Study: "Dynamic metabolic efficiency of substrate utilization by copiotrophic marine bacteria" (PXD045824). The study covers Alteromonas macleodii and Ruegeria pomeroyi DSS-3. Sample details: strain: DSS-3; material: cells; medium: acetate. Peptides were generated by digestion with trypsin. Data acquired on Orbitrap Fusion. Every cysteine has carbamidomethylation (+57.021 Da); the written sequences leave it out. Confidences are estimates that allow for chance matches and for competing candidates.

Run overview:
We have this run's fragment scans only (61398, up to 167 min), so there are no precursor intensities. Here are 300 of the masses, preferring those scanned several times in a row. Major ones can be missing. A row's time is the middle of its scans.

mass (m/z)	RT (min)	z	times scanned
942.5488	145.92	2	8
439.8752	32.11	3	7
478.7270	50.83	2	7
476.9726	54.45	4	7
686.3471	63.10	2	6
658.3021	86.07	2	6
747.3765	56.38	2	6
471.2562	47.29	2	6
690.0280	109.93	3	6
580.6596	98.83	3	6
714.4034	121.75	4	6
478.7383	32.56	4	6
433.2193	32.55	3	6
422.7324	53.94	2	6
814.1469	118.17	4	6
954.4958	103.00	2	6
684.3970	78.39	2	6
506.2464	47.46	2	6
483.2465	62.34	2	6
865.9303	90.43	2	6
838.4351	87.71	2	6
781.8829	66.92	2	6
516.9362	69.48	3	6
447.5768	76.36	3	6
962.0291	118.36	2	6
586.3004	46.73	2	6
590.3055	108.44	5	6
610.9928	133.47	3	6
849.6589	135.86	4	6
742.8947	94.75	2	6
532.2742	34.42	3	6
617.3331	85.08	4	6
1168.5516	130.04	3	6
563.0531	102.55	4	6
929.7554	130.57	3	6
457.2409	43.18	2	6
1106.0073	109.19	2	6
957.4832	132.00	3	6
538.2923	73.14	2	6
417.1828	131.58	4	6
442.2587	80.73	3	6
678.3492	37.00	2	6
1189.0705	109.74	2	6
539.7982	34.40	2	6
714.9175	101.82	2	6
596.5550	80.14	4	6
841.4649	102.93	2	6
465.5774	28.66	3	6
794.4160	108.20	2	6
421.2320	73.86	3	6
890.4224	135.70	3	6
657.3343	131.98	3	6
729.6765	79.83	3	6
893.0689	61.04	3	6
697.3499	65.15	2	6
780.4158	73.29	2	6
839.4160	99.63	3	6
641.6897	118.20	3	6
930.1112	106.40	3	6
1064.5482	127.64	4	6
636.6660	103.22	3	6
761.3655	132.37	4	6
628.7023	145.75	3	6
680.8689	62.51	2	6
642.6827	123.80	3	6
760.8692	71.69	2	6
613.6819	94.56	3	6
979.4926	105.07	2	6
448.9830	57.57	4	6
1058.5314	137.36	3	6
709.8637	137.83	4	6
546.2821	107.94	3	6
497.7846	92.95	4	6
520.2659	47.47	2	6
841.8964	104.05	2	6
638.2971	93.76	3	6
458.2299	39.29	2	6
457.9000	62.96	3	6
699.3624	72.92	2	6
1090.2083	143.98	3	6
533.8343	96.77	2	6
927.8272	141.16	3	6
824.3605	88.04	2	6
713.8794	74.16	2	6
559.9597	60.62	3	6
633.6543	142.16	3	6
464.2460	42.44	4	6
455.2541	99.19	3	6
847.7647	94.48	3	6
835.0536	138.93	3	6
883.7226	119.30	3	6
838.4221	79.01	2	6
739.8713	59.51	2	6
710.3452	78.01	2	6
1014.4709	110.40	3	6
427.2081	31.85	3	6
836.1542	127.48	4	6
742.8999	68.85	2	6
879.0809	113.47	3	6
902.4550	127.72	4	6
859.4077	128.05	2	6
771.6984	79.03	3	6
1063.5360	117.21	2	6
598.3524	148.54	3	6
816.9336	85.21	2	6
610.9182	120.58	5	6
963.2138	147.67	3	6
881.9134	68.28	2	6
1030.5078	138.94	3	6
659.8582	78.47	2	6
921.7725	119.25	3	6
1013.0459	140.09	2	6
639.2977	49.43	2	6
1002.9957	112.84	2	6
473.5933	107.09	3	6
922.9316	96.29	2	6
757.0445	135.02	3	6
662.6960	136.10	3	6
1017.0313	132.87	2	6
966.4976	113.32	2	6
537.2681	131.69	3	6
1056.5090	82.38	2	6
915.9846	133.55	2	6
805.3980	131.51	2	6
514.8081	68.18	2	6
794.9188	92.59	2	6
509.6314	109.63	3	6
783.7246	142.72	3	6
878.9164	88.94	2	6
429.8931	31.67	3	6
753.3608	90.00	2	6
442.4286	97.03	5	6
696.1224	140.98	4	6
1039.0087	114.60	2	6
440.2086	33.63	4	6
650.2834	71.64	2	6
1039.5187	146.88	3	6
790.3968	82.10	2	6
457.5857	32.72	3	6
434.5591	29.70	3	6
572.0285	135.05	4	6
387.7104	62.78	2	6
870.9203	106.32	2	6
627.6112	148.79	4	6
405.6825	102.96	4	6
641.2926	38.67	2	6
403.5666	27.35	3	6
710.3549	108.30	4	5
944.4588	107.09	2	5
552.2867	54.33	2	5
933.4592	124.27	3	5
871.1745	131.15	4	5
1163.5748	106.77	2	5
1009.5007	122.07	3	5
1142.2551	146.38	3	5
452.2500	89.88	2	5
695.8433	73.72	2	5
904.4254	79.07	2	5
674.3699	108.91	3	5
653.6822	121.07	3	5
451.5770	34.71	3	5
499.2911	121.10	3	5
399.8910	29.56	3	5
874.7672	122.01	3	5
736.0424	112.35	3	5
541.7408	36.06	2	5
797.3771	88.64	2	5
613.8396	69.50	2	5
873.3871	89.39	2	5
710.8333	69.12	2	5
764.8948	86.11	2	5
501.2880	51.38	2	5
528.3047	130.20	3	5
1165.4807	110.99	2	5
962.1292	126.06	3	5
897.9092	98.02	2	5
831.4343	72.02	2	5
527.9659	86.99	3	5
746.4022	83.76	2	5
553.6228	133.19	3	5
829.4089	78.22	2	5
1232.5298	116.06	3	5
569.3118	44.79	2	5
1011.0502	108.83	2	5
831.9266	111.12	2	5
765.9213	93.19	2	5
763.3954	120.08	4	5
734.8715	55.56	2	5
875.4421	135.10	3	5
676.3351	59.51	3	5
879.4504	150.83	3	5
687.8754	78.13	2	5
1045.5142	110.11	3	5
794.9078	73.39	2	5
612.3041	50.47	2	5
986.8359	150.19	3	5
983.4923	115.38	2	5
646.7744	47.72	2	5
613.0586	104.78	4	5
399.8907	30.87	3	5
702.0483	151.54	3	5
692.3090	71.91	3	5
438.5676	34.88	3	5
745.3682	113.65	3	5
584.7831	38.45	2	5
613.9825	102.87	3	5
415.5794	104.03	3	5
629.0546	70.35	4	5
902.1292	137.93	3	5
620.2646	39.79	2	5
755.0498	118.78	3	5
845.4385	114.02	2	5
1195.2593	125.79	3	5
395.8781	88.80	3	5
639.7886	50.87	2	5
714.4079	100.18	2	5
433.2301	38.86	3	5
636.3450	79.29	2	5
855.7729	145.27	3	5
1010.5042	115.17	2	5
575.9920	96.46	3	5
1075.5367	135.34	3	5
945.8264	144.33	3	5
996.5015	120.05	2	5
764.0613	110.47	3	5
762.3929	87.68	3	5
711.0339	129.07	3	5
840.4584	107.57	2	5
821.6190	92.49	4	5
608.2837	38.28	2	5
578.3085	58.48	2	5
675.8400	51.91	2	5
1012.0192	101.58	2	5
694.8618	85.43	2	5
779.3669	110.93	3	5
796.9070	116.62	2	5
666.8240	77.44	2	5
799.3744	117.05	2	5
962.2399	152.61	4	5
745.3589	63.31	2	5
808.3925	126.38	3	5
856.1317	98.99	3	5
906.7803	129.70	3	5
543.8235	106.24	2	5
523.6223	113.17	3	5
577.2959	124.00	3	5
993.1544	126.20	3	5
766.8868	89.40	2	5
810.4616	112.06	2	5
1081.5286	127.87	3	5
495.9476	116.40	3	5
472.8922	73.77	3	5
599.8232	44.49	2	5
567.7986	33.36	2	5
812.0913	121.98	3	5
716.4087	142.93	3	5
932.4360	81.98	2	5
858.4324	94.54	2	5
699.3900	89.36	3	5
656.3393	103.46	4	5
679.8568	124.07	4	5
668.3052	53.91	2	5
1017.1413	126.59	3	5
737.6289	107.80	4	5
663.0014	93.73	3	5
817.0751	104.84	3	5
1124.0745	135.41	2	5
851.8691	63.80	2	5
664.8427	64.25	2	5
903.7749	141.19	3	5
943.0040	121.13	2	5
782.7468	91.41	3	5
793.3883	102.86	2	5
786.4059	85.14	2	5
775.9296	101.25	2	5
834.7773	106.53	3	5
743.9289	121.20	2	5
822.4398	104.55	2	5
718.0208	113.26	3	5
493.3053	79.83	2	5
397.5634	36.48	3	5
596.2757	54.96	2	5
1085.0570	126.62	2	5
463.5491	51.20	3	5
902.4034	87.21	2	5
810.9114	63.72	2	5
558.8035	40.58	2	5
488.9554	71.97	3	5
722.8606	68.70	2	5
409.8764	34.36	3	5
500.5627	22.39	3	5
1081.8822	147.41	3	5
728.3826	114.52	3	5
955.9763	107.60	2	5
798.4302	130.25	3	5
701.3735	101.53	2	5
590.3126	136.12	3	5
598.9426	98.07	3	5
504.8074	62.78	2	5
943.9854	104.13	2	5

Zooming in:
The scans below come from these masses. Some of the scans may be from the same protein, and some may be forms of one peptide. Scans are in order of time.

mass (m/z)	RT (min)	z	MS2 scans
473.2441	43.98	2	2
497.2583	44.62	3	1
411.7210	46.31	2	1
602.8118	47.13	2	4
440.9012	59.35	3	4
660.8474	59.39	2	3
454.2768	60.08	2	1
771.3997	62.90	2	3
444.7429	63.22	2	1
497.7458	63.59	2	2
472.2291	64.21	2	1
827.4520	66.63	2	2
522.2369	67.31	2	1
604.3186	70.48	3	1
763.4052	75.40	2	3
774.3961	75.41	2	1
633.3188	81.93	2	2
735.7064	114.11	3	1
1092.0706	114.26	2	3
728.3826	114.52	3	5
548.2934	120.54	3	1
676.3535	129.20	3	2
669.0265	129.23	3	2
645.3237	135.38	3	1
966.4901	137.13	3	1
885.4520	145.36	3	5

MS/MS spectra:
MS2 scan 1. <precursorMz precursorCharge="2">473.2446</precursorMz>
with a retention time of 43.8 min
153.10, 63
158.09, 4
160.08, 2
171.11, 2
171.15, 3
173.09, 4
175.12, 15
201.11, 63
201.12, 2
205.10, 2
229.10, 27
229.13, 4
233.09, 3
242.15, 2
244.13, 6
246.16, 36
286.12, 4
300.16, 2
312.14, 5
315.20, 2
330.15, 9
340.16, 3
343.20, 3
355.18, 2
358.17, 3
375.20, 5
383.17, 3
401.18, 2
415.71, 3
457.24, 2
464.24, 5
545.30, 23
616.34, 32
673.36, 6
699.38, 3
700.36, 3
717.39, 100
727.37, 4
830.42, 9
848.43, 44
Peptide call: PMTAAVEAR [0.99]
Annotated peaks: y1-17 (158.09) | internal AV (171.11) | internal TA (173.09) | y1 (175.12) | a2 (201.11) | internal MT-28 (205.10) | b2 (229.10) | y2-17 (229.13) | internal MT (233.09) | internal AAV (242.15) | internal TAA (244.13) | y2 (246.16) | internal AVE (300.16) | b3-18 (312.14) | b3 (330.15) | internal TAAV (343.20) | y3-17 (358.17) | b4-18 (383.17) | b4 (401.18) | y8-18(2+) (415.71) | y4-17 (457.24) | prec-18(2+) (464.24) | y5 (545.30) | y6 (616.34) | y7-18 (699.38) | y7-17 (700.36) | y7 (717.39) | y8-18 (830.42) | y8 (848.43)

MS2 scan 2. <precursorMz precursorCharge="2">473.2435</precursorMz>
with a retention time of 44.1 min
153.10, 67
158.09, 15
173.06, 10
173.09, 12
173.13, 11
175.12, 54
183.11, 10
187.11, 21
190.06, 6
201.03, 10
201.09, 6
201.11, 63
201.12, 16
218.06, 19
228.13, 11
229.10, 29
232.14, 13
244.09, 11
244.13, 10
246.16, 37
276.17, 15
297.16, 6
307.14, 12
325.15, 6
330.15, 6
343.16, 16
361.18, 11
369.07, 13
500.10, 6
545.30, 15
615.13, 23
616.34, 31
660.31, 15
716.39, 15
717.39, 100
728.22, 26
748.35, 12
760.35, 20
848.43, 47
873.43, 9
Same precursor as scan 1 and at about the same time. The peaks in common include scan 1's b2, b3, y1, y2, y5, y6, y7 and y8.
Peptide call: PMTAAVEAR [0.99]
Annotated peaks: y1-17 (158.09) | internal TA (173.09) | y1 (175.12) | internal EA (201.09) | a2 (201.11) | b2 (229.10) | internal TAA (244.13) | y2 (246.16) | b3 (330.15) | y5 (545.30) | y6 (616.34) | y7 (717.39) | y8 (848.43)

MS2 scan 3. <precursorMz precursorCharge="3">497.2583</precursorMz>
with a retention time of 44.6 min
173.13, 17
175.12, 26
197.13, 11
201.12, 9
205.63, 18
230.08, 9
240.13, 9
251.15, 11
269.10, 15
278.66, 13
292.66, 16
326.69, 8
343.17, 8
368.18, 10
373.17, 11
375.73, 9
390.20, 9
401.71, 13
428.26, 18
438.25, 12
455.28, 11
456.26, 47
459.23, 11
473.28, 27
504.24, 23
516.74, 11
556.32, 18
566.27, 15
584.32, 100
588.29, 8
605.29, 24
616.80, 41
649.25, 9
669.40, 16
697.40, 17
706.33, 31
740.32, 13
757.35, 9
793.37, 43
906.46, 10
Peptide call: ERGIQISTTNQDK [0.99]
Annotated peaks: internal IS-28 (173.13) | internal IS (201.12) | b5(2+) (292.66) | b3 (343.17) | y3-17 (373.17) | y3 (390.20) | a4 (428.26) | b4-18 (438.25) | internal RGIQ (455.28) | b4 (456.26) | y4 (504.24) | a5 (556.32) | b5 (584.32) | y5 (605.29) | a6 (669.40) | b6 (697.40) | y6 (706.33) | y7 (793.37) | y8 (906.46)

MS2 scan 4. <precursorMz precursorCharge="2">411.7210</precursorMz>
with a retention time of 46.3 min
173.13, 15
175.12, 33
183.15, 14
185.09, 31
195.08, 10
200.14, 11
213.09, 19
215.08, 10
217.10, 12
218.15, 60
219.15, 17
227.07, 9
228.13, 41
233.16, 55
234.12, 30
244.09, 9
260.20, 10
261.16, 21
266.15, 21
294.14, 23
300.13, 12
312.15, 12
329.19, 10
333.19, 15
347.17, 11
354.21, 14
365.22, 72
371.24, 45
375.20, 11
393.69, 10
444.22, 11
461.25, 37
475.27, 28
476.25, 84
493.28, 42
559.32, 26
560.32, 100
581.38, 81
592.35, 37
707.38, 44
Peptide call: ETVQFAK [0.99]
Annotated peaks: y2-18 (200.14) | b2-18 (213.09) | y2 (218.15) | b3-18 (312.15) | internal QFA (347.17) | y3 (365.22) | internal VQF (375.20) | y4-18 (475.27) | y4-17 (476.25) | y4 (493.28) | y5 (592.35)

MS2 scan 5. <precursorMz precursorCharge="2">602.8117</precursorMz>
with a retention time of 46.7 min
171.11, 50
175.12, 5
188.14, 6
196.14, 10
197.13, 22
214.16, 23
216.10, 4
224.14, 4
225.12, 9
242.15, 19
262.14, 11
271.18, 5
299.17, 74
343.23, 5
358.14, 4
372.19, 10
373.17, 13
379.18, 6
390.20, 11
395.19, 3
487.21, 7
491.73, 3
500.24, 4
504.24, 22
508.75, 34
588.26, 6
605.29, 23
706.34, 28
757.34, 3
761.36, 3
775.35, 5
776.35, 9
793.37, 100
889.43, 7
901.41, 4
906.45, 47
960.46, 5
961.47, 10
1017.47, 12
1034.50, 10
Compared with scan 3, the neutral mass is about 285.14 Da lighter. The peaks in common include scan 3's y3, y4, y5, y6, y7 and y8. Moved by the same mass: that scan's b4 to 171.11 (b2 here), b5 to 299.17 (b3 here).
Peptide call: GIQISTTNQDK [0.99]
Annotated peaks: b2 (171.11) | internal IQ-28 (214.16) | internal TN (216.10) | internal IQ (242.15) | y2 (262.14) | a3 (271.18) | b3 (299.17) | y3-18 (372.19) | y3-17 (373.17) | y3 (390.20) | y4-17 (487.21) | y4 (504.24) | y9-18(2+) (508.75) | y5-17 (588.26) | y5 (605.29) | y6 (706.34) | y7-18 (775.35) | y7 (793.37) | y8-17 (889.43) | y8 (906.45) | y9-17 (1017.47) | y9 (1034.50)

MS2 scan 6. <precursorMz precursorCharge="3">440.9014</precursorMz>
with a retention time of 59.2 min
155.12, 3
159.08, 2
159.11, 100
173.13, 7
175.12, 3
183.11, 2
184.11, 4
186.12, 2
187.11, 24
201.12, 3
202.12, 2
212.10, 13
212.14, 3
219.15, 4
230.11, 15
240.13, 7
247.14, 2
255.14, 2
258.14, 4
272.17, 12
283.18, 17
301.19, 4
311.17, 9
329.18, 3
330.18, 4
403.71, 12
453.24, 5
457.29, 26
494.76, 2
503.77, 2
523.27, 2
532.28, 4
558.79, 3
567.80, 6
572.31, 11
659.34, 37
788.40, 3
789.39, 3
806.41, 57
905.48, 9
Peptide call: SVAGTVFSDGKPR [0.99]
Annotated peaks: internal GT (159.08) | a2 (159.11) | internal TV-28 (173.13) | y1 (175.12) | internal TV-18 (183.11) | internal GK (186.12) | b2 (187.11) | internal TV (201.12) | internal AGT-18 (212.10) | internal VF-28 (219.15) | internal AGT (230.11) | b3-18 (240.13) | internal VF (247.14) | y2-17 (255.14) | b3 (258.14) | y2 (272.17) | internal GKP (283.18) | internal VAGT (329.18) | y6(2+) (330.18) | y7(2+) (403.71) | y8(2+) (453.24) | y4 (457.29) | y9-18(2+) (494.76) | y9(2+) (503.77) | y10-18(2+) (523.27) | y10(2+) (532.28) | y11-18(2+) (558.79) | y11(2+) (567.80) | y5 (572.31) | y6 (659.34) | y7-18 (788.40) | y7-17 (789.39) | y7 (806.41) | y8 (905.48)

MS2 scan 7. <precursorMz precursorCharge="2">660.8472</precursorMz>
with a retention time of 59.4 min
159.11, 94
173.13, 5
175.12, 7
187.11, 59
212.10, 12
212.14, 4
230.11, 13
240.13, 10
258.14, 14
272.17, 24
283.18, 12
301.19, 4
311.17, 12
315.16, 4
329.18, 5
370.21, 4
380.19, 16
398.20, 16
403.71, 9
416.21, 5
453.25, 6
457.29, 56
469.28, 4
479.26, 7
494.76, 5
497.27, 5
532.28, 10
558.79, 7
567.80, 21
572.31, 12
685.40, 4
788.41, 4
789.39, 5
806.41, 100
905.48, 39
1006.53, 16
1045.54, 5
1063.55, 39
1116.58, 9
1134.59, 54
Same neutral mass as scan 6, at another charge and at about the same time. Shared peaks include that scan's y4, y5, y7, y7(2+), y8, y8(2+), y10(2+) and y11(2+).
Peptide call: SVAGTVFSDGKPR [0.99]
Annotated peaks: a2 (159.11) | y1 (175.12) | b2 (187.11) | internal AGT-18 (212.10) | internal AGT (230.11) | b3-18 (240.13) | b3 (258.14) | y2 (272.17) | internal GKP (283.18) | b4 (315.16) | internal VAGT (329.18) | b5-18 (398.20) | y7(2+) (403.71) | b5 (416.21) | y8(2+) (453.25) | y4 (457.29) | y9-18(2+) (494.76) | b6-18 (497.27) | y10(2+) (532.28) | y11-18(2+) (558.79) | y11(2+) (567.80) | y5 (572.31) | y7-18 (788.41) | y7-17 (789.39) | y7 (806.41) | y8 (905.48) | y9 (1006.53) | y10-18 (1045.54) | y10 (1063.55) | y11-18 (1116.58) | y11 (1134.59)

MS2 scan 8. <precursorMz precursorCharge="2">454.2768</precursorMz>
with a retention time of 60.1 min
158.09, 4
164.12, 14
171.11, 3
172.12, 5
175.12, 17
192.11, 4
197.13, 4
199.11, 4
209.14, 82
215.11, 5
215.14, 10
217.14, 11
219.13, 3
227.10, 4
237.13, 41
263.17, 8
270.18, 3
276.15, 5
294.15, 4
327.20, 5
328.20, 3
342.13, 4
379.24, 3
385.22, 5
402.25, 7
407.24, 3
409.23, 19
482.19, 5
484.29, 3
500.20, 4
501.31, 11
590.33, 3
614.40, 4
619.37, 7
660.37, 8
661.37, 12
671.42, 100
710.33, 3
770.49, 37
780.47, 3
Peptide call: HVGIVGLGR [0.99]
Annotated peaks: y1-17 (158.09) | internal GI (171.11) | y1 (175.12) | a2 (209.14) | y2-17 (215.11) | b2 (237.13) | internal VGI (270.18) | b3-18 (276.15) | b3 (294.15) | internal GIVG (327.20) | y3-17 (328.20) | a4 (379.24) | y4-17 (385.22) | y4 (402.25) | b4 (407.24) | y5-17 (484.29) | y5 (501.31) | y6 (614.40) | y7 (671.42) | y8 (770.49)

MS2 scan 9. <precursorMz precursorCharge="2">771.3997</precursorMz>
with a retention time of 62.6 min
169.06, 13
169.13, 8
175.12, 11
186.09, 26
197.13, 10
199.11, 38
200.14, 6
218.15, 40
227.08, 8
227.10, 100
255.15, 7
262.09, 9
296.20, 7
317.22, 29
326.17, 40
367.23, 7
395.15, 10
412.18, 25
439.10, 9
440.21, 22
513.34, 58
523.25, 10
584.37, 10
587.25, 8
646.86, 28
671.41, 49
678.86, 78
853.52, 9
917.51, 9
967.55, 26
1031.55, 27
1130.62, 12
Peptide call: ANPEVNM(+15.99)VSAPVVAK [0.99]
Annotated peaks: b2-17 (169.06) | internal PV-28 (169.13) | b2 (186.09) | internal PV (197.13) | internal PE-28 (199.11) | y2-18 (200.14) | y2 (218.15) | internal PE (227.10) | a3 (255.15) | internal NM(+15.99) (262.09) | internal PVV (296.20) | y3 (317.22) | internal PEV (326.17) | internal APVV (367.23) | b4-17 (395.15) | b4 (412.18) | internal NPEV (440.21) | y5 (513.34) | y6 (584.37) | internal PEVNM(+15.99) (587.25) | y13-64(2+) (646.86) | y7 (671.41) | y13(2+) (678.86) | y9-64 (853.52) | y9 (917.51) | y10-64 (967.55) | y10 (1031.55) | y11 (1130.62)

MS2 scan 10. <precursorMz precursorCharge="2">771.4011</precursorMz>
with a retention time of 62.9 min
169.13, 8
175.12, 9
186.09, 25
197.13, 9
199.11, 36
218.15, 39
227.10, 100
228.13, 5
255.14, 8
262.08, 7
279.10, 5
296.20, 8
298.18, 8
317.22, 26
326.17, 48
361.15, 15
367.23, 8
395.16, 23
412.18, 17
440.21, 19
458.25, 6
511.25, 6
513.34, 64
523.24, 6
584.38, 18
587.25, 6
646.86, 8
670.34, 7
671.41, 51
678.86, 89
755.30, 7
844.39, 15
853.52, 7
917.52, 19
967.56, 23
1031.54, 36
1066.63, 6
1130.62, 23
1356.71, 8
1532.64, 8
The same precursor as scan 9 and at about the same time. Recurring here: that scan's y3, y5, y6, y7, y9, y10, y11 and y13(2+).
Peptide call: ANPEVNM(+15.99)VSAPVVAK [0.99]
Annotated peaks: internal PV-28 (169.13) | b2 (186.09) | internal PV (197.13) | internal PE-28 (199.11) | y2 (218.15) | internal PE (227.10) | a3 (255.14) | internal NM(+15.99) (262.08) | internal PVV (296.20) | y3 (317.22) | internal PEV (326.17) | internal VNM(+15.99) (361.15) | internal APVV (367.23) | b4-17 (395.16) | b4 (412.18) | internal NPEV (440.21) | b5 (511.25) | y5 (513.34) | y6 (584.38) | internal PEVNM(+15.99) (587.25) | y13-64(2+) (646.86) | y13-17(2+) (670.34) | y7 (671.41) | y13(2+) (678.86) | b7-17 (755.30) | y9 (917.52) | y10-64 (967.56) | y10 (1031.54) | y11-64 (1066.63) | y11 (1130.62) | y13 (1356.71)

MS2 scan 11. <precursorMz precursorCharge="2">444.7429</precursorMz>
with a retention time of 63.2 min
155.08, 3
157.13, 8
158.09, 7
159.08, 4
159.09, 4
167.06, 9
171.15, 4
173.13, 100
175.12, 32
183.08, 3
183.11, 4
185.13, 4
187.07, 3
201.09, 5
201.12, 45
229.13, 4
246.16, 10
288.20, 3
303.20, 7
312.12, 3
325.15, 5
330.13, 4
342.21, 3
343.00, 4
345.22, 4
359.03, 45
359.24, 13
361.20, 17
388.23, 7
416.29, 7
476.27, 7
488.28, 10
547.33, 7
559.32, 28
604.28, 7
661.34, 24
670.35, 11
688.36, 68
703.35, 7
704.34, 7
Peptide call: SIEAELAR [0.99]
Annotated peaks: internal LA-28 (157.13) | y1-17 (158.09) | a2 (173.13) | y1 (175.12) | internal EA-18 (183.08) | b2-18 (183.11) | internal LA (185.13) | internal EA (201.09) | b2 (201.12) | y2-17 (229.13) | y2 (246.16) | internal EAE-18 (312.12) | internal EAE (330.13) | y3-17 (342.21) | y3 (359.24) | y4 (488.28) | y5 (559.32) | y6-18 (670.35) | y6 (688.36)

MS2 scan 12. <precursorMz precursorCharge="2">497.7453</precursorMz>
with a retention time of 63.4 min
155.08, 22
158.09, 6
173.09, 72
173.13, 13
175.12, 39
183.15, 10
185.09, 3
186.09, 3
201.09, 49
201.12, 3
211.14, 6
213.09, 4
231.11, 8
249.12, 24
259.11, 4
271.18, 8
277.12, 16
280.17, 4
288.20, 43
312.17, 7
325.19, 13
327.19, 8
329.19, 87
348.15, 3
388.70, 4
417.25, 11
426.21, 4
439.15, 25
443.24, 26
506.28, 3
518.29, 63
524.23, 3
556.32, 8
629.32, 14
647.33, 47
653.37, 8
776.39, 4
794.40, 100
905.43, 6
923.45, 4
Peptide call: AEFETEIR [0.99]
Annotated peaks: y1-17 (158.09) | a2 (173.09) | y1 (175.12) | b2 (201.09) | internal EF-28 (249.12) | internal EF-18 (259.11) | y2-17 (271.18) | internal EF (277.12) | y2 (288.20) | b3 (348.15) | y6-18(2+) (388.70) | y3 (417.25) | y4 (518.29) | y5-18 (629.32) | y5 (647.33) | y6-18 (776.39) | y6 (794.40) | y7-18 (905.43) | y7 (923.45)

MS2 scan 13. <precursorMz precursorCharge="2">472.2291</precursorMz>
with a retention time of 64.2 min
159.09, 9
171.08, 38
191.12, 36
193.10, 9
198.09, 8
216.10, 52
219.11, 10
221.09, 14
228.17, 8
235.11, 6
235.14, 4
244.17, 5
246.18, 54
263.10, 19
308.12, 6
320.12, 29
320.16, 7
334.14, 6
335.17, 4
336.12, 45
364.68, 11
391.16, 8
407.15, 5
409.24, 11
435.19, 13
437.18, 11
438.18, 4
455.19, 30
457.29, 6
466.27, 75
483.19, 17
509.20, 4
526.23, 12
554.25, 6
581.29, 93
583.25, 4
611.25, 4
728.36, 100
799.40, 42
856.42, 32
Peptide call: SGAFDGYVK [0.99]
Annotated peaks: internal AF-28 (191.12) | internal GY-28 (193.10) | b3-18 (198.09) | b3 (216.10) | internal AF (219.11) | internal GY (221.09) | y2-18 (228.17) | internal FD-28 (235.11) | y2 (246.18) | internal FD (263.10) | internal FDG (320.12) | internal GYV (320.16) | internal AFD (334.14) | internal DGY (336.12) | y6(2+) (364.68) | internal GAFD (391.16) | y3 (409.24) | internal DGYV (435.19) | y4 (466.27) | internal FDGY (483.19) | y5 (581.29) | y6 (728.36) | y7 (799.40) | y8 (856.42)

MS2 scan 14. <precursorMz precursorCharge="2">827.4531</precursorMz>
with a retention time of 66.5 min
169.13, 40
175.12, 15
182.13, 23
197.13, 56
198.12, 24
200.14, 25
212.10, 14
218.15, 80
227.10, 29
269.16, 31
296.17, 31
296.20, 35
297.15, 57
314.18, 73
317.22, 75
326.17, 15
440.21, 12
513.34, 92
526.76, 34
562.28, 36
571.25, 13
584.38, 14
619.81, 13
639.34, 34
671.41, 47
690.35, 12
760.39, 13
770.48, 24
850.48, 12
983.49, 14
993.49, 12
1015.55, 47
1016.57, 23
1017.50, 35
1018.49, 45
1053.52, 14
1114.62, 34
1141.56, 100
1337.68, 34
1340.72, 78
Compared with scan 10, the neutral mass is about 112.10 Da heavier. The peaks in common include scan 10's y2, y3, y5, y6 and y7.
Peptide call: KANPEVNMVSAPVVAK [0.99]
Annotated peaks: internal PV-28 (169.13) | b2-18 (182.13) | internal PV (197.13) | b2 (200.14) | internal NP (212.10) | y2 (218.15) | internal PE (227.10) | b3-18 (296.17) | internal PVV (296.20) | b3-17 (297.15) | b3 (314.18) | y3 (317.22) | internal PEV (326.17) | internal NPEV (440.21) | y5 (513.34) | b10-18(2+) (526.76) | b11-18(2+) (562.28) | internal PEVNM (571.25) | y6 (584.38) | b12(2+) (619.81) | b6 (639.34) | y7 (671.41) | y8 (770.48) | b9 (983.49) | y10 (1015.55) | y11 (1114.62) | b11 (1141.56) | b13 (1337.68) | y13 (1340.72)

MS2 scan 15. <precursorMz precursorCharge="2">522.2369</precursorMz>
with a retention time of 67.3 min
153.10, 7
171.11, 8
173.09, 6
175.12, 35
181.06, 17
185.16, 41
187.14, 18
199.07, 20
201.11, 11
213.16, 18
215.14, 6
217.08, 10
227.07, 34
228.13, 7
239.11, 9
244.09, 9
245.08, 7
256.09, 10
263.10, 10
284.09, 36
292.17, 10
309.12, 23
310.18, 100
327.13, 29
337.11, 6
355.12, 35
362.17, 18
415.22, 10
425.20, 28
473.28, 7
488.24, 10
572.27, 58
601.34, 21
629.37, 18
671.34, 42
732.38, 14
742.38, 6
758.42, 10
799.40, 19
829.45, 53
Peptide call: EDGAVFDYK [0.99]
Annotated peaks: internal AV (171.11) | a2 (217.08) | b2-18 (227.07) | internal GAV (228.13) | internal DGA (244.09) | b2 (245.08) | internal FD (263.10) | b3-18 (284.09) | y2-18 (292.17) | y2 (310.18) | b4-18 (355.12) | internal VFD (362.17) | y3 (425.20) | y4 (572.27) | y5 (671.34) | y6 (742.38) | y7 (799.40)
Likely co-fragmented peptide: LVAEGVNALR [z=2] - y1 (175.12) | b2 (213.16) | y4 (473.28) | y6 (629.37) | y7 (758.42) | y8 (829.45)

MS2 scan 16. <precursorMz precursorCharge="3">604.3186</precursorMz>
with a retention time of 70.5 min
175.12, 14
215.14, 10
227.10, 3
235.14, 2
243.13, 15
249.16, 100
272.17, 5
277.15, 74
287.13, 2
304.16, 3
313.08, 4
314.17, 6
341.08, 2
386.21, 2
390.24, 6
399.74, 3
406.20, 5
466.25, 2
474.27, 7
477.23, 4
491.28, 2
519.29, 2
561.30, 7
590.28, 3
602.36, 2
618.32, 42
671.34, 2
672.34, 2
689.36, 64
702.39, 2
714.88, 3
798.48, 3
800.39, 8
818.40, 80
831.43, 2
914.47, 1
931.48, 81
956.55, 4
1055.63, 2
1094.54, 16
Peptide call: ANPEVNMVSAPVVAKER [0.90]
Annotated peaks: y1 (175.12) | y2-17 (287.13) | y2 (304.16) | y7(2+) (399.74) | y5 (602.36) | y7 (798.48) | y9 (956.55) | y10 (1055.63)
Likely co-fragmented peptide: IYIEAGSGIER [z=2] - b2 (277.15) | b3 (390.24) | y4 (474.27) | y5 (561.30) | y6 (618.32) | y7 (689.36) | y8 (818.40) | y9 (931.48) | y10 (1094.54)

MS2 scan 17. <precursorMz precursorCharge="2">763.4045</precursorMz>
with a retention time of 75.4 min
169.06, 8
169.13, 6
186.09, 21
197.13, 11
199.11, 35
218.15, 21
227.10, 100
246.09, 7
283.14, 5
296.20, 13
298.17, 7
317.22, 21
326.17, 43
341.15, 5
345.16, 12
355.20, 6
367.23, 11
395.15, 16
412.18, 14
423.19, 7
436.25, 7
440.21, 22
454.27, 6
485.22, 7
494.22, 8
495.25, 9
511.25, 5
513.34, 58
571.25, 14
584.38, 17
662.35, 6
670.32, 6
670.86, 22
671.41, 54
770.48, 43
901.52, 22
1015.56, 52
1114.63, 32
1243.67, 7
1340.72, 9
Against scan 9, the neutral mass is about 15.99 Da lighter. Recurring here: that scan's b2, b4, y2, y3, y5, y6 and y7. Shifted by that mass, divided by the ion's charge: that scan's y9 to 901.52, y10 to 1015.56, y11 to 1114.63, y13(2+) to 670.86.
Peptide call: ANPEVNMVSAPVVAK [0.99]
Annotated peaks: b2-17 (169.06) | internal PV-28 (169.13) | b2 (186.09) | internal PV (197.13) | internal PE-28 (199.11) | y2 (218.15) | internal PE (227.10) | internal NM (246.09) | b3 (283.14) | internal PVV (296.20) | y3 (317.22) | internal PEV (326.17) | internal NPE (341.15) | internal VNM (345.16) | internal VSAP (355.20) | internal APVV (367.23) | b4-17 (395.15) | b4 (412.18) | internal NPEV (440.21) | b5-17 (494.22) | b5 (511.25) | y5 (513.34) | internal PEVNM (571.25) | y6 (584.38) | y13-17(2+) (662.35) | internal PEVNMV (670.32) | y13(2+) (670.86) | y7 (671.41) | y8 (770.48) | y9 (901.52) | y10 (1015.56) | y11 (1114.63) | y12 (1243.67) | y13 (1340.72)

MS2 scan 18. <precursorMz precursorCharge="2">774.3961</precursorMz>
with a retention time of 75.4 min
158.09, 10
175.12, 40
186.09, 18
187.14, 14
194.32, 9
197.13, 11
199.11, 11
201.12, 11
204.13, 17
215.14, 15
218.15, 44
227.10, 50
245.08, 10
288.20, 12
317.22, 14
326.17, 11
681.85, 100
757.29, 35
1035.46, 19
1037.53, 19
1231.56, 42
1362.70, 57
Peptide call: ANPEVNMVSAPVVAK and a sodium ion in place of a proton (+21.982 Da), position not fixed by the fragments [0.40]
Annotated peaks: a2 (158.09) | b2 (186.09) | internal PV (197.13) | y2-17 (201.12) | y2 (218.15) | y3 (317.22) | y13(2+) (681.85) | b10 (1035.46) | b12 (1231.56) | y13 (1362.70)

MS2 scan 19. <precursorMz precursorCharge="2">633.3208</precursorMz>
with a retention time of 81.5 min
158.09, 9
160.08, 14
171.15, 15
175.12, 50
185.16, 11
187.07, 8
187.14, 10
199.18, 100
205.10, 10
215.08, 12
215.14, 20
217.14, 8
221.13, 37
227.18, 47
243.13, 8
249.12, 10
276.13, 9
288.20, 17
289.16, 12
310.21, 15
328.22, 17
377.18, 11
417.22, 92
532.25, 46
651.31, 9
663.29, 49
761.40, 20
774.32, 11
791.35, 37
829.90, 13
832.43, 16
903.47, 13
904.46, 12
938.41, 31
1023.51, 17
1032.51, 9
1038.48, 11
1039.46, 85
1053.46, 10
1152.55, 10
Peptide call: LEGDALTYDIR [0.75]; alternatively TLTDPATYDIR [0.10]
The fragments do not clearly separate these candidates.
Annotated peaks for the leading candidate: y1-17 (158.09) | y1 (175.12) | a2 (215.14) | b2 (243.13) | y2 (288.20) | y9 (1023.51) | y10 (1152.55)

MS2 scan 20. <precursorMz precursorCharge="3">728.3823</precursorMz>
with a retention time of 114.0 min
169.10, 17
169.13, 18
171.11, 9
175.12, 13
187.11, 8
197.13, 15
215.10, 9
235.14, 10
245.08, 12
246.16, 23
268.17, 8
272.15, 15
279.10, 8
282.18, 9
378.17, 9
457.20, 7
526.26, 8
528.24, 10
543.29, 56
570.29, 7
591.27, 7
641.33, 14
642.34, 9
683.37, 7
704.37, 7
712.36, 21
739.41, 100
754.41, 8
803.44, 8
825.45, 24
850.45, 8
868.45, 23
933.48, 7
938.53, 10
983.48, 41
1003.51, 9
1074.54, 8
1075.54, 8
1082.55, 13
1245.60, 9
Peptide call: AAAGGEAIALLYVDEPVPAEAR [0.99]
Annotated peaks: internal PA (169.10) | internal PV-28 (169.13) | y1 (175.12) | internal VD-28 (187.11) | internal PV (197.13) | internal VD (215.10) | internal DE (245.08) | y2 (246.16) | internal VPA (268.17) | y5(2+) (272.15) | internal YVD (378.17) | b6 (457.20) | y5-17 (526.26) | b7 (528.24) | y5 (543.29) | b8 (641.33) | b9 (712.36) | y7 (739.41) | b10 (825.45) | y8-18 (850.45) | y8 (868.45) | b11 (938.53) | y9 (983.48) | y10 (1082.55) | y11 (1245.60)

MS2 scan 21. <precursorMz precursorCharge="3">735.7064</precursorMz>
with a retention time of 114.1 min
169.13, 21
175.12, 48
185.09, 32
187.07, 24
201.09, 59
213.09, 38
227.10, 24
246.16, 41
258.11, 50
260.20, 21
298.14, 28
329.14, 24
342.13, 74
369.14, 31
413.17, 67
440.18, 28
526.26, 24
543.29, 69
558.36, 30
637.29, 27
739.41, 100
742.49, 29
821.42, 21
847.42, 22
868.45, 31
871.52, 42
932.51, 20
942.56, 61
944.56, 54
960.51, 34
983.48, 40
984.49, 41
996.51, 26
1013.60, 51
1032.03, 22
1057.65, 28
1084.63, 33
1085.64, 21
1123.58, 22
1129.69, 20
Compared with scan 20, this peptide measures about 21.97 Da heavier. Shared peaks include scan 20's y1, y2, y5, y7, y8 and y9. Shifted by that mass: scan 20's b10 to 847.42, b11 to 960.51.
Peptide call: AAAGGEAIALLYVDEPVPAEAR and a sodium ion in place of a proton (+21.982 Da), position not fixed by the fragments [0.90]
Annotated peaks: y1 (175.12) | y2 (246.16) | internal PAE (298.14) | internal DEP (342.13) | y5-17 (526.26) | y5 (543.29) | y7 (739.41) | b10 (847.42) | y8 (868.45) | a11 (932.51) | b11 (960.51) | y9 (983.48) | y9 isotope (984.49) | y19(2+) (996.51) | y20(2+) (1032.03) | b12 (1123.58)

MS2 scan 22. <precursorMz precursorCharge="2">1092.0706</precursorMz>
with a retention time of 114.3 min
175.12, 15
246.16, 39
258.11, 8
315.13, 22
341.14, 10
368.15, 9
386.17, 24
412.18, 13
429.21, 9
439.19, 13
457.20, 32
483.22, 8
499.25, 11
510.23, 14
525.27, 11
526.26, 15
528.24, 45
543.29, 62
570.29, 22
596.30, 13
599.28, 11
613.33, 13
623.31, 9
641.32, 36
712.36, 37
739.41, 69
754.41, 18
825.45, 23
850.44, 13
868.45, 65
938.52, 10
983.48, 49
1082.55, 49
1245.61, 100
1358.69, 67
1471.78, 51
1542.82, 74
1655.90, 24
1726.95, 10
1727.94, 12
Same neutral mass as scan 20, at another charge and at about the same time. The peaks in common include that scan's y1, y2, y5, y7, y8, y9, y10 and y11.
Peptide call: AAAGGEAIALLYVDEPVPAEAR [0.99]
Annotated peaks: y1 (175.12) | y2 (246.16) | internal GEA (258.11) | internal AGGE (315.13) | y4-17 (429.21) | b6-18 (439.19) | b6 (457.20) | b7-18 (510.23) | y5-17 (526.26) | b7 (528.24) | y5 (543.29) | a8 (613.33) | y11(2+) (623.31) | b8 (641.32) | b9 (712.36) | y7 (739.41) | b10 (825.45) | y8-18 (850.44) | y8 (868.45) | b11 (938.52) | y9 (983.48) | y10 (1082.55) | y11 (1245.61) | y12 (1358.69) | y13 (1471.78) | y14 (1542.82) | y15 (1655.90) | y16 (1726.95) | y16 isotope (1727.94)

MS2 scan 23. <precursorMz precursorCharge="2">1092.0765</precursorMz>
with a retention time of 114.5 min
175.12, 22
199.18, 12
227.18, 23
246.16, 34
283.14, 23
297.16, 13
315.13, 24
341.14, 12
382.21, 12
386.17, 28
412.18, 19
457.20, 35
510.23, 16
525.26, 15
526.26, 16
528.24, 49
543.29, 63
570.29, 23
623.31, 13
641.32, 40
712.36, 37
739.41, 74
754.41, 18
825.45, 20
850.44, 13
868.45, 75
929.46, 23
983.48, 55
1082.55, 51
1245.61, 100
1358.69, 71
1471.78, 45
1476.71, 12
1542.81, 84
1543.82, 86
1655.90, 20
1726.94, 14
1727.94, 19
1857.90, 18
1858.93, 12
The same precursor as scan 22 and at about the same time. The peaks in common include that scan's y10, y11, y11(2+), y12, y13, y14, y15 and y16.
Peptide call: AAAGGEAIALLYVDEPVPAEAR [0.90]
Annotated peaks: y1 (175.12) | internal LL-28 (199.18) | internal LL (227.18) | y2 (246.16) | internal AGGE (315.13) | b6 (457.20) | b7-18 (510.23) | y5-17 (526.26) | b7 (528.24) | y5 (543.29) | y11(2+) (623.31) | b8 (641.32) | b9 (712.36) | y7 (739.41) | b10 (825.45) | y8-18 (850.44) | y8 (868.45) | y9 (983.48) | y10 (1082.55) | y11 (1245.61) | y12 (1358.69) | y13 (1471.78) | y14 (1542.81) | y14 isotope (1543.82) | y15 (1655.90) | y16 (1726.94) | y16 isotope (1727.94)

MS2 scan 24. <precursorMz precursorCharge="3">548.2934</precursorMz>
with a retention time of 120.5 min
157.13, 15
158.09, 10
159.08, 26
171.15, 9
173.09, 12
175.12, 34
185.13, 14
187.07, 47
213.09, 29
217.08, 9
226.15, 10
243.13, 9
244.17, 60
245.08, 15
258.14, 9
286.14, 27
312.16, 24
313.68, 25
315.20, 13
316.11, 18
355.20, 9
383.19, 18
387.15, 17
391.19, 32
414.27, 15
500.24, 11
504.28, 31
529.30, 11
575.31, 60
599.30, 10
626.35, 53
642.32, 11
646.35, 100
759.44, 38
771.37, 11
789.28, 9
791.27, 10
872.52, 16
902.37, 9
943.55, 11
Peptide call: GEVVDEAALIAALSER [0.99]
Annotated peaks: internal AL-28 (157.13) | y1-17 (158.09) | a2 (159.08) | y1 (175.12) | internal AL (185.13) | b2 (187.07) | internal SE (217.08) | internal DE (245.08) | a3 (258.14) | b3 (286.14) | internal DEA (316.11) | internal DEAA (387.15) | y3 (391.19) | b5 (500.24) | y4 (504.28) | y5 (575.31) | y6 (646.35) | y7 (759.44) | y8 (872.52) | y9 (943.55)

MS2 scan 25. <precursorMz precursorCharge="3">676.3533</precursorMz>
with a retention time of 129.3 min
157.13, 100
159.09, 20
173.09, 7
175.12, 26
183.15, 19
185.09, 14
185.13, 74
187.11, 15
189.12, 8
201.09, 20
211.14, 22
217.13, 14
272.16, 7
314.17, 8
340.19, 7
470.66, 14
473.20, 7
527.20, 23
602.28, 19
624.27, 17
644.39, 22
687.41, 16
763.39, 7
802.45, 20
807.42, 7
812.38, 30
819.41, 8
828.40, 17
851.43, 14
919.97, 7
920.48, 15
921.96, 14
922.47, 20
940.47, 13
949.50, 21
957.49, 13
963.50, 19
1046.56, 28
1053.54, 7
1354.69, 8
Peptide call: LAETGLFNQIKPLEFDVA with a sodium ion in place of a proton (+21.982 Da); the site is not settled [0.40]
Annotated peaks: a2 (157.13) | internal AE-28 (173.09) | internal PL-28 (183.15) | b2 (185.13) | y2 (189.12) | internal AE (201.09) | internal PL (211.14) | internal TGL (272.16) | b3 (314.17) | internal PLE (340.19) | y4 (473.20) | internal PLEFD(+21.98) (624.27) | y7 (812.38) | b16(2+) (919.97) | y16(2+) (921.96) | y8-18 (922.47) | y8 (940.47) | y17(2+) (957.49)

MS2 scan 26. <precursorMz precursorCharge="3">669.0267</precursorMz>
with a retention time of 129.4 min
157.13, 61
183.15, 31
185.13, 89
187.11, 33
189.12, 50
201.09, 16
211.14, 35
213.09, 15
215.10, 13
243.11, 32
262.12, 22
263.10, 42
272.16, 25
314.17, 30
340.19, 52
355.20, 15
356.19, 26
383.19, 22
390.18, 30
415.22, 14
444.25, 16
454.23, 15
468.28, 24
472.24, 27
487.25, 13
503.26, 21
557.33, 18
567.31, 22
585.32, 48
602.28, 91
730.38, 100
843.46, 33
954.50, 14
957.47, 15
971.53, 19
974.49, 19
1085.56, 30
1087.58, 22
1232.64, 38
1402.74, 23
Peptide call: LAETGLFNQIKPLEFDVA [0.90]
Annotated peaks: a2 (157.13) | b2 (185.13) | y2 (189.12) | internal TGL (272.16) | b3 (314.17) | internal PLE (340.19) | internal NQI (356.19) | internal FNQ (390.18) | b4 (415.22) | a5 (444.25) | b5-18 (454.23) | internal KPLE (468.28) | b5 (472.24) | internal PLEF (487.25) | internal LFNQ (503.26) | a6 (557.33) | b6-18 (567.31) | b6 (585.32) | internal PLEFD (602.28) | b9-17 (957.47) | b9 (974.49) | b10 (1087.58) | y12-18 (1402.74)

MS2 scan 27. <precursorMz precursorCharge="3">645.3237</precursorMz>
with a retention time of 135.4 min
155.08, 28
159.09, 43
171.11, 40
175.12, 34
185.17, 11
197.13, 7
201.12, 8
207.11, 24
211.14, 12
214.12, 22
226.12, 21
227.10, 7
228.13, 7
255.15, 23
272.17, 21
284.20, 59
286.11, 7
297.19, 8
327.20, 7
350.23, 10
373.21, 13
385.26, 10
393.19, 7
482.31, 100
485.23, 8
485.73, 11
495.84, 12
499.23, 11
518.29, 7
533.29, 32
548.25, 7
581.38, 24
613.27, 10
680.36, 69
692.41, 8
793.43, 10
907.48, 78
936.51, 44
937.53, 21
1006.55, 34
Peptide call: none found

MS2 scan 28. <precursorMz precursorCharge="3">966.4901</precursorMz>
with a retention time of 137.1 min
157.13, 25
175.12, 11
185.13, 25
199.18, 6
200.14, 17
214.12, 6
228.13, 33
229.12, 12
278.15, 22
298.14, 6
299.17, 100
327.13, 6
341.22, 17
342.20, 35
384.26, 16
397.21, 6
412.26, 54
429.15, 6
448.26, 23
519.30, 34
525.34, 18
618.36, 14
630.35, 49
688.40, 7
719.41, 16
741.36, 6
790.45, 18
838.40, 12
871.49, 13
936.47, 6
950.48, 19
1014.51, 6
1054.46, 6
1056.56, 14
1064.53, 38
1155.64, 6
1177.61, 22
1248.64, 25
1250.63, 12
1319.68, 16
Peptide call: AINILYDGTASTMNLAALNCATVAGIMK [0.99]
Annotated peaks: a2 (157.13) | b2 (185.13) | internal IN-28 (200.14) | internal IN (228.13) | y2 (278.15) | b3 (299.17) | internal INI (341.22) | a4 (384.26) | b4 (412.26) | y4 (448.26) | y5 (519.30) | b5 (525.34) | y6 (618.36) | b6 (688.40) | y7 (719.41) | y8 (790.45) | y9 (950.48) | y10 (1064.53) | y11 (1177.61) | y12 (1248.64) | y13 (1319.68)

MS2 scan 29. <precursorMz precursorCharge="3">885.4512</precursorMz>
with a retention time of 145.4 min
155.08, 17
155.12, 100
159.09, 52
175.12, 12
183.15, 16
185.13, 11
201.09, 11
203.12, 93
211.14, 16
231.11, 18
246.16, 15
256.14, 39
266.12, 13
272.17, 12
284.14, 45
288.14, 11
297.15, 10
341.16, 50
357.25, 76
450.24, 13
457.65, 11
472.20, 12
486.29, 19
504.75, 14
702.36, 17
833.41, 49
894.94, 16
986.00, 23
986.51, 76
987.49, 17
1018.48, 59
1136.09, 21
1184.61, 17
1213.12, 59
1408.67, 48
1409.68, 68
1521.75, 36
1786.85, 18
Peptide call: VMGPWIALAGHLGSFVGQMTDEPIK [0.90]
Annotated peaks: internal GP (155.08) | imm(W) (159.09) | internal PI-28 (183.15) | internal IA (185.13) | a2 (203.12) | internal PI (211.14) | b2 (231.11) | internal PW-28 (256.14) | internal AGH (266.12) | internal PW (284.14) | b3 (288.14) | internal GPW (341.16) | y3 (357.25) | internal MGPW (472.20) | y4 (486.29) | y6 (702.36) | y7 (833.41) | y19(2+) (986.00) | y9 (1018.48) | y13 (1408.67) | y13 isotope (1409.68) | y14 (1521.75) | y17 (1786.85)

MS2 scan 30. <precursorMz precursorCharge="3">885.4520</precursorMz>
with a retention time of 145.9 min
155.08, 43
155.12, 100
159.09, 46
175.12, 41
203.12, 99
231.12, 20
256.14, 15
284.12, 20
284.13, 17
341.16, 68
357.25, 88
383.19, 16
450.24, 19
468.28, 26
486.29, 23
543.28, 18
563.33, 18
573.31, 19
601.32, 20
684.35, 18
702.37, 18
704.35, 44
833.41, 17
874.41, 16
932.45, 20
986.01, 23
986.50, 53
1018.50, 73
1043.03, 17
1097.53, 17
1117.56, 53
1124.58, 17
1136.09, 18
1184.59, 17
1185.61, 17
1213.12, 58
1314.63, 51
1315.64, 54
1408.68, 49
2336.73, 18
Same precursor as scan 29. The peaks in common include scan 29's b2, y3, y4, y6, y7, y9, y13 and y19(2+).
Peptide call: VMGPWIALAGHLGSFVGQMTDEPIK [0.90]
Annotated peaks: internal GP (155.08) | imm(W) (159.09) | a2 (203.12) | b2 (231.12) | internal GPW (341.16) | y3 (357.25) | y4-18 (468.28) | y4 (486.29) | y5 (601.32) | b6 (684.35) | y6 (702.37) | y7 (833.41) | y19(2+) (986.01) | y19(2+) isotope (986.50) | y9 (1018.50) | y10 (1117.56) | y13 (1408.68)

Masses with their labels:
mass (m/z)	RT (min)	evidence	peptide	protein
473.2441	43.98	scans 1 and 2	PMTAAVEAR	D-isomer specific 2-hydroxyacid dehydrogenase family protein (Q5LUY9)
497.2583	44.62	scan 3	ERGIQISTTNQDK	serA
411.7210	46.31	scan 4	ETVQFAK	Uncharacterized protein (A0A850LIW0)
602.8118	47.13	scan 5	GIQISTTNQDK	serA
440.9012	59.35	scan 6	SVAGTVFSDGKPR	serA
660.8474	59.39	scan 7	SVAGTVFSDGKPR	serA
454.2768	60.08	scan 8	HVGIVGLGR	D-isomer specific 2-hydroxyacid dehydrogenase family protein (Q5LUY9)
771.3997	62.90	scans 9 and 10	ANPEVNM(+15.99)VSAPVVAK	serA
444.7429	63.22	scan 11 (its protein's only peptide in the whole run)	SIEAELAR	Transcriptional regulator, GntR family (Q5LMU2) (rests on one peptide)
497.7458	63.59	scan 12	AEFETEIR	D-isomer specific 2-hydroxyacid dehydrogenase family protein (Q5LUY9)
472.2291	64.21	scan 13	SGAFDGYVK	serA
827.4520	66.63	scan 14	KANPEVNMVSAPVVAK	serA
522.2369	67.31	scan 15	EDGAVFDYK	Uncharacterized protein (A0A850LIW0)
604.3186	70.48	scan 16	ANPEVNMVSAPVVAKER	serA
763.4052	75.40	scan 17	ANPEVNMVSAPVVAK	serA
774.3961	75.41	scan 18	ANPEVNMVSAPVVAK and a sodium ion in place of a proton (+21.982 Da), position not fixed by the fragments (only a guess)	serA, if the peptide is right
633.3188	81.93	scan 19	LEGDALTYDIR (uncertain)	galM, if the peptide is right
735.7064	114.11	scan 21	AAAGGEAIALLYVDEPVPAEAR and a sodium ion in place of a proton (+21.982 Da), position not fixed by the fragments	serA
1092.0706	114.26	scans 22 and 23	AAAGGEAIALLYVDEPVPAEAR	serA
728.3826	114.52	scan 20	AAAGGEAIALLYVDEPVPAEAR	serA
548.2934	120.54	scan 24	GEVVDEAALIAALSER	D-isomer specific 2-hydroxyacid dehydrogenase family protein (Q5LUY9)
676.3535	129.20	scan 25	LAETGLFNQIKPLEFDVA plus a sodium ion in place of a proton (+21.982 Da), site not determined (only a guess)	serA, if the peptide is right
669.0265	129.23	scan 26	LAETGLFNQIKPLEFDVA	serA
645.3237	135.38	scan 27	not assigned	-
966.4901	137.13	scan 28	AINILYDGTASTMNLAALNCATVAGIMK	serA
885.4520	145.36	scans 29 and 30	VMGPWIALAGHLGSFVGQMTDEPIK	serA

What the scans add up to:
- Scans 1, 2, 8, 12 and 24: 4 peptides of D-isomer specific 2-hydroxyacid dehydrogenase family protein (SPO0913, Q5LUY9). These scans cover residues 8-16, 19-26, 148-156 and 237-252 of its 317 residues.
- Scans 3, 5, 6, 7, 9, 10, 13, 14, 16, 17, 20, 21, 22, 23, 26, 28, 29 and 30: 11 peptides of D-3-phosphoglycerate dehydrogenase (serA, Q5LN57). These scans cover residues 326-416, 427-439, 490-511 and 514-531 of its 531 residues. Scans 18 and 25 may belong here too.
- Scans 4 and 15: 2 peptides of Uncharacterized protein (HW564_12380, A0A850LIW0). These scans cover residues 90-105 of its 111 residues.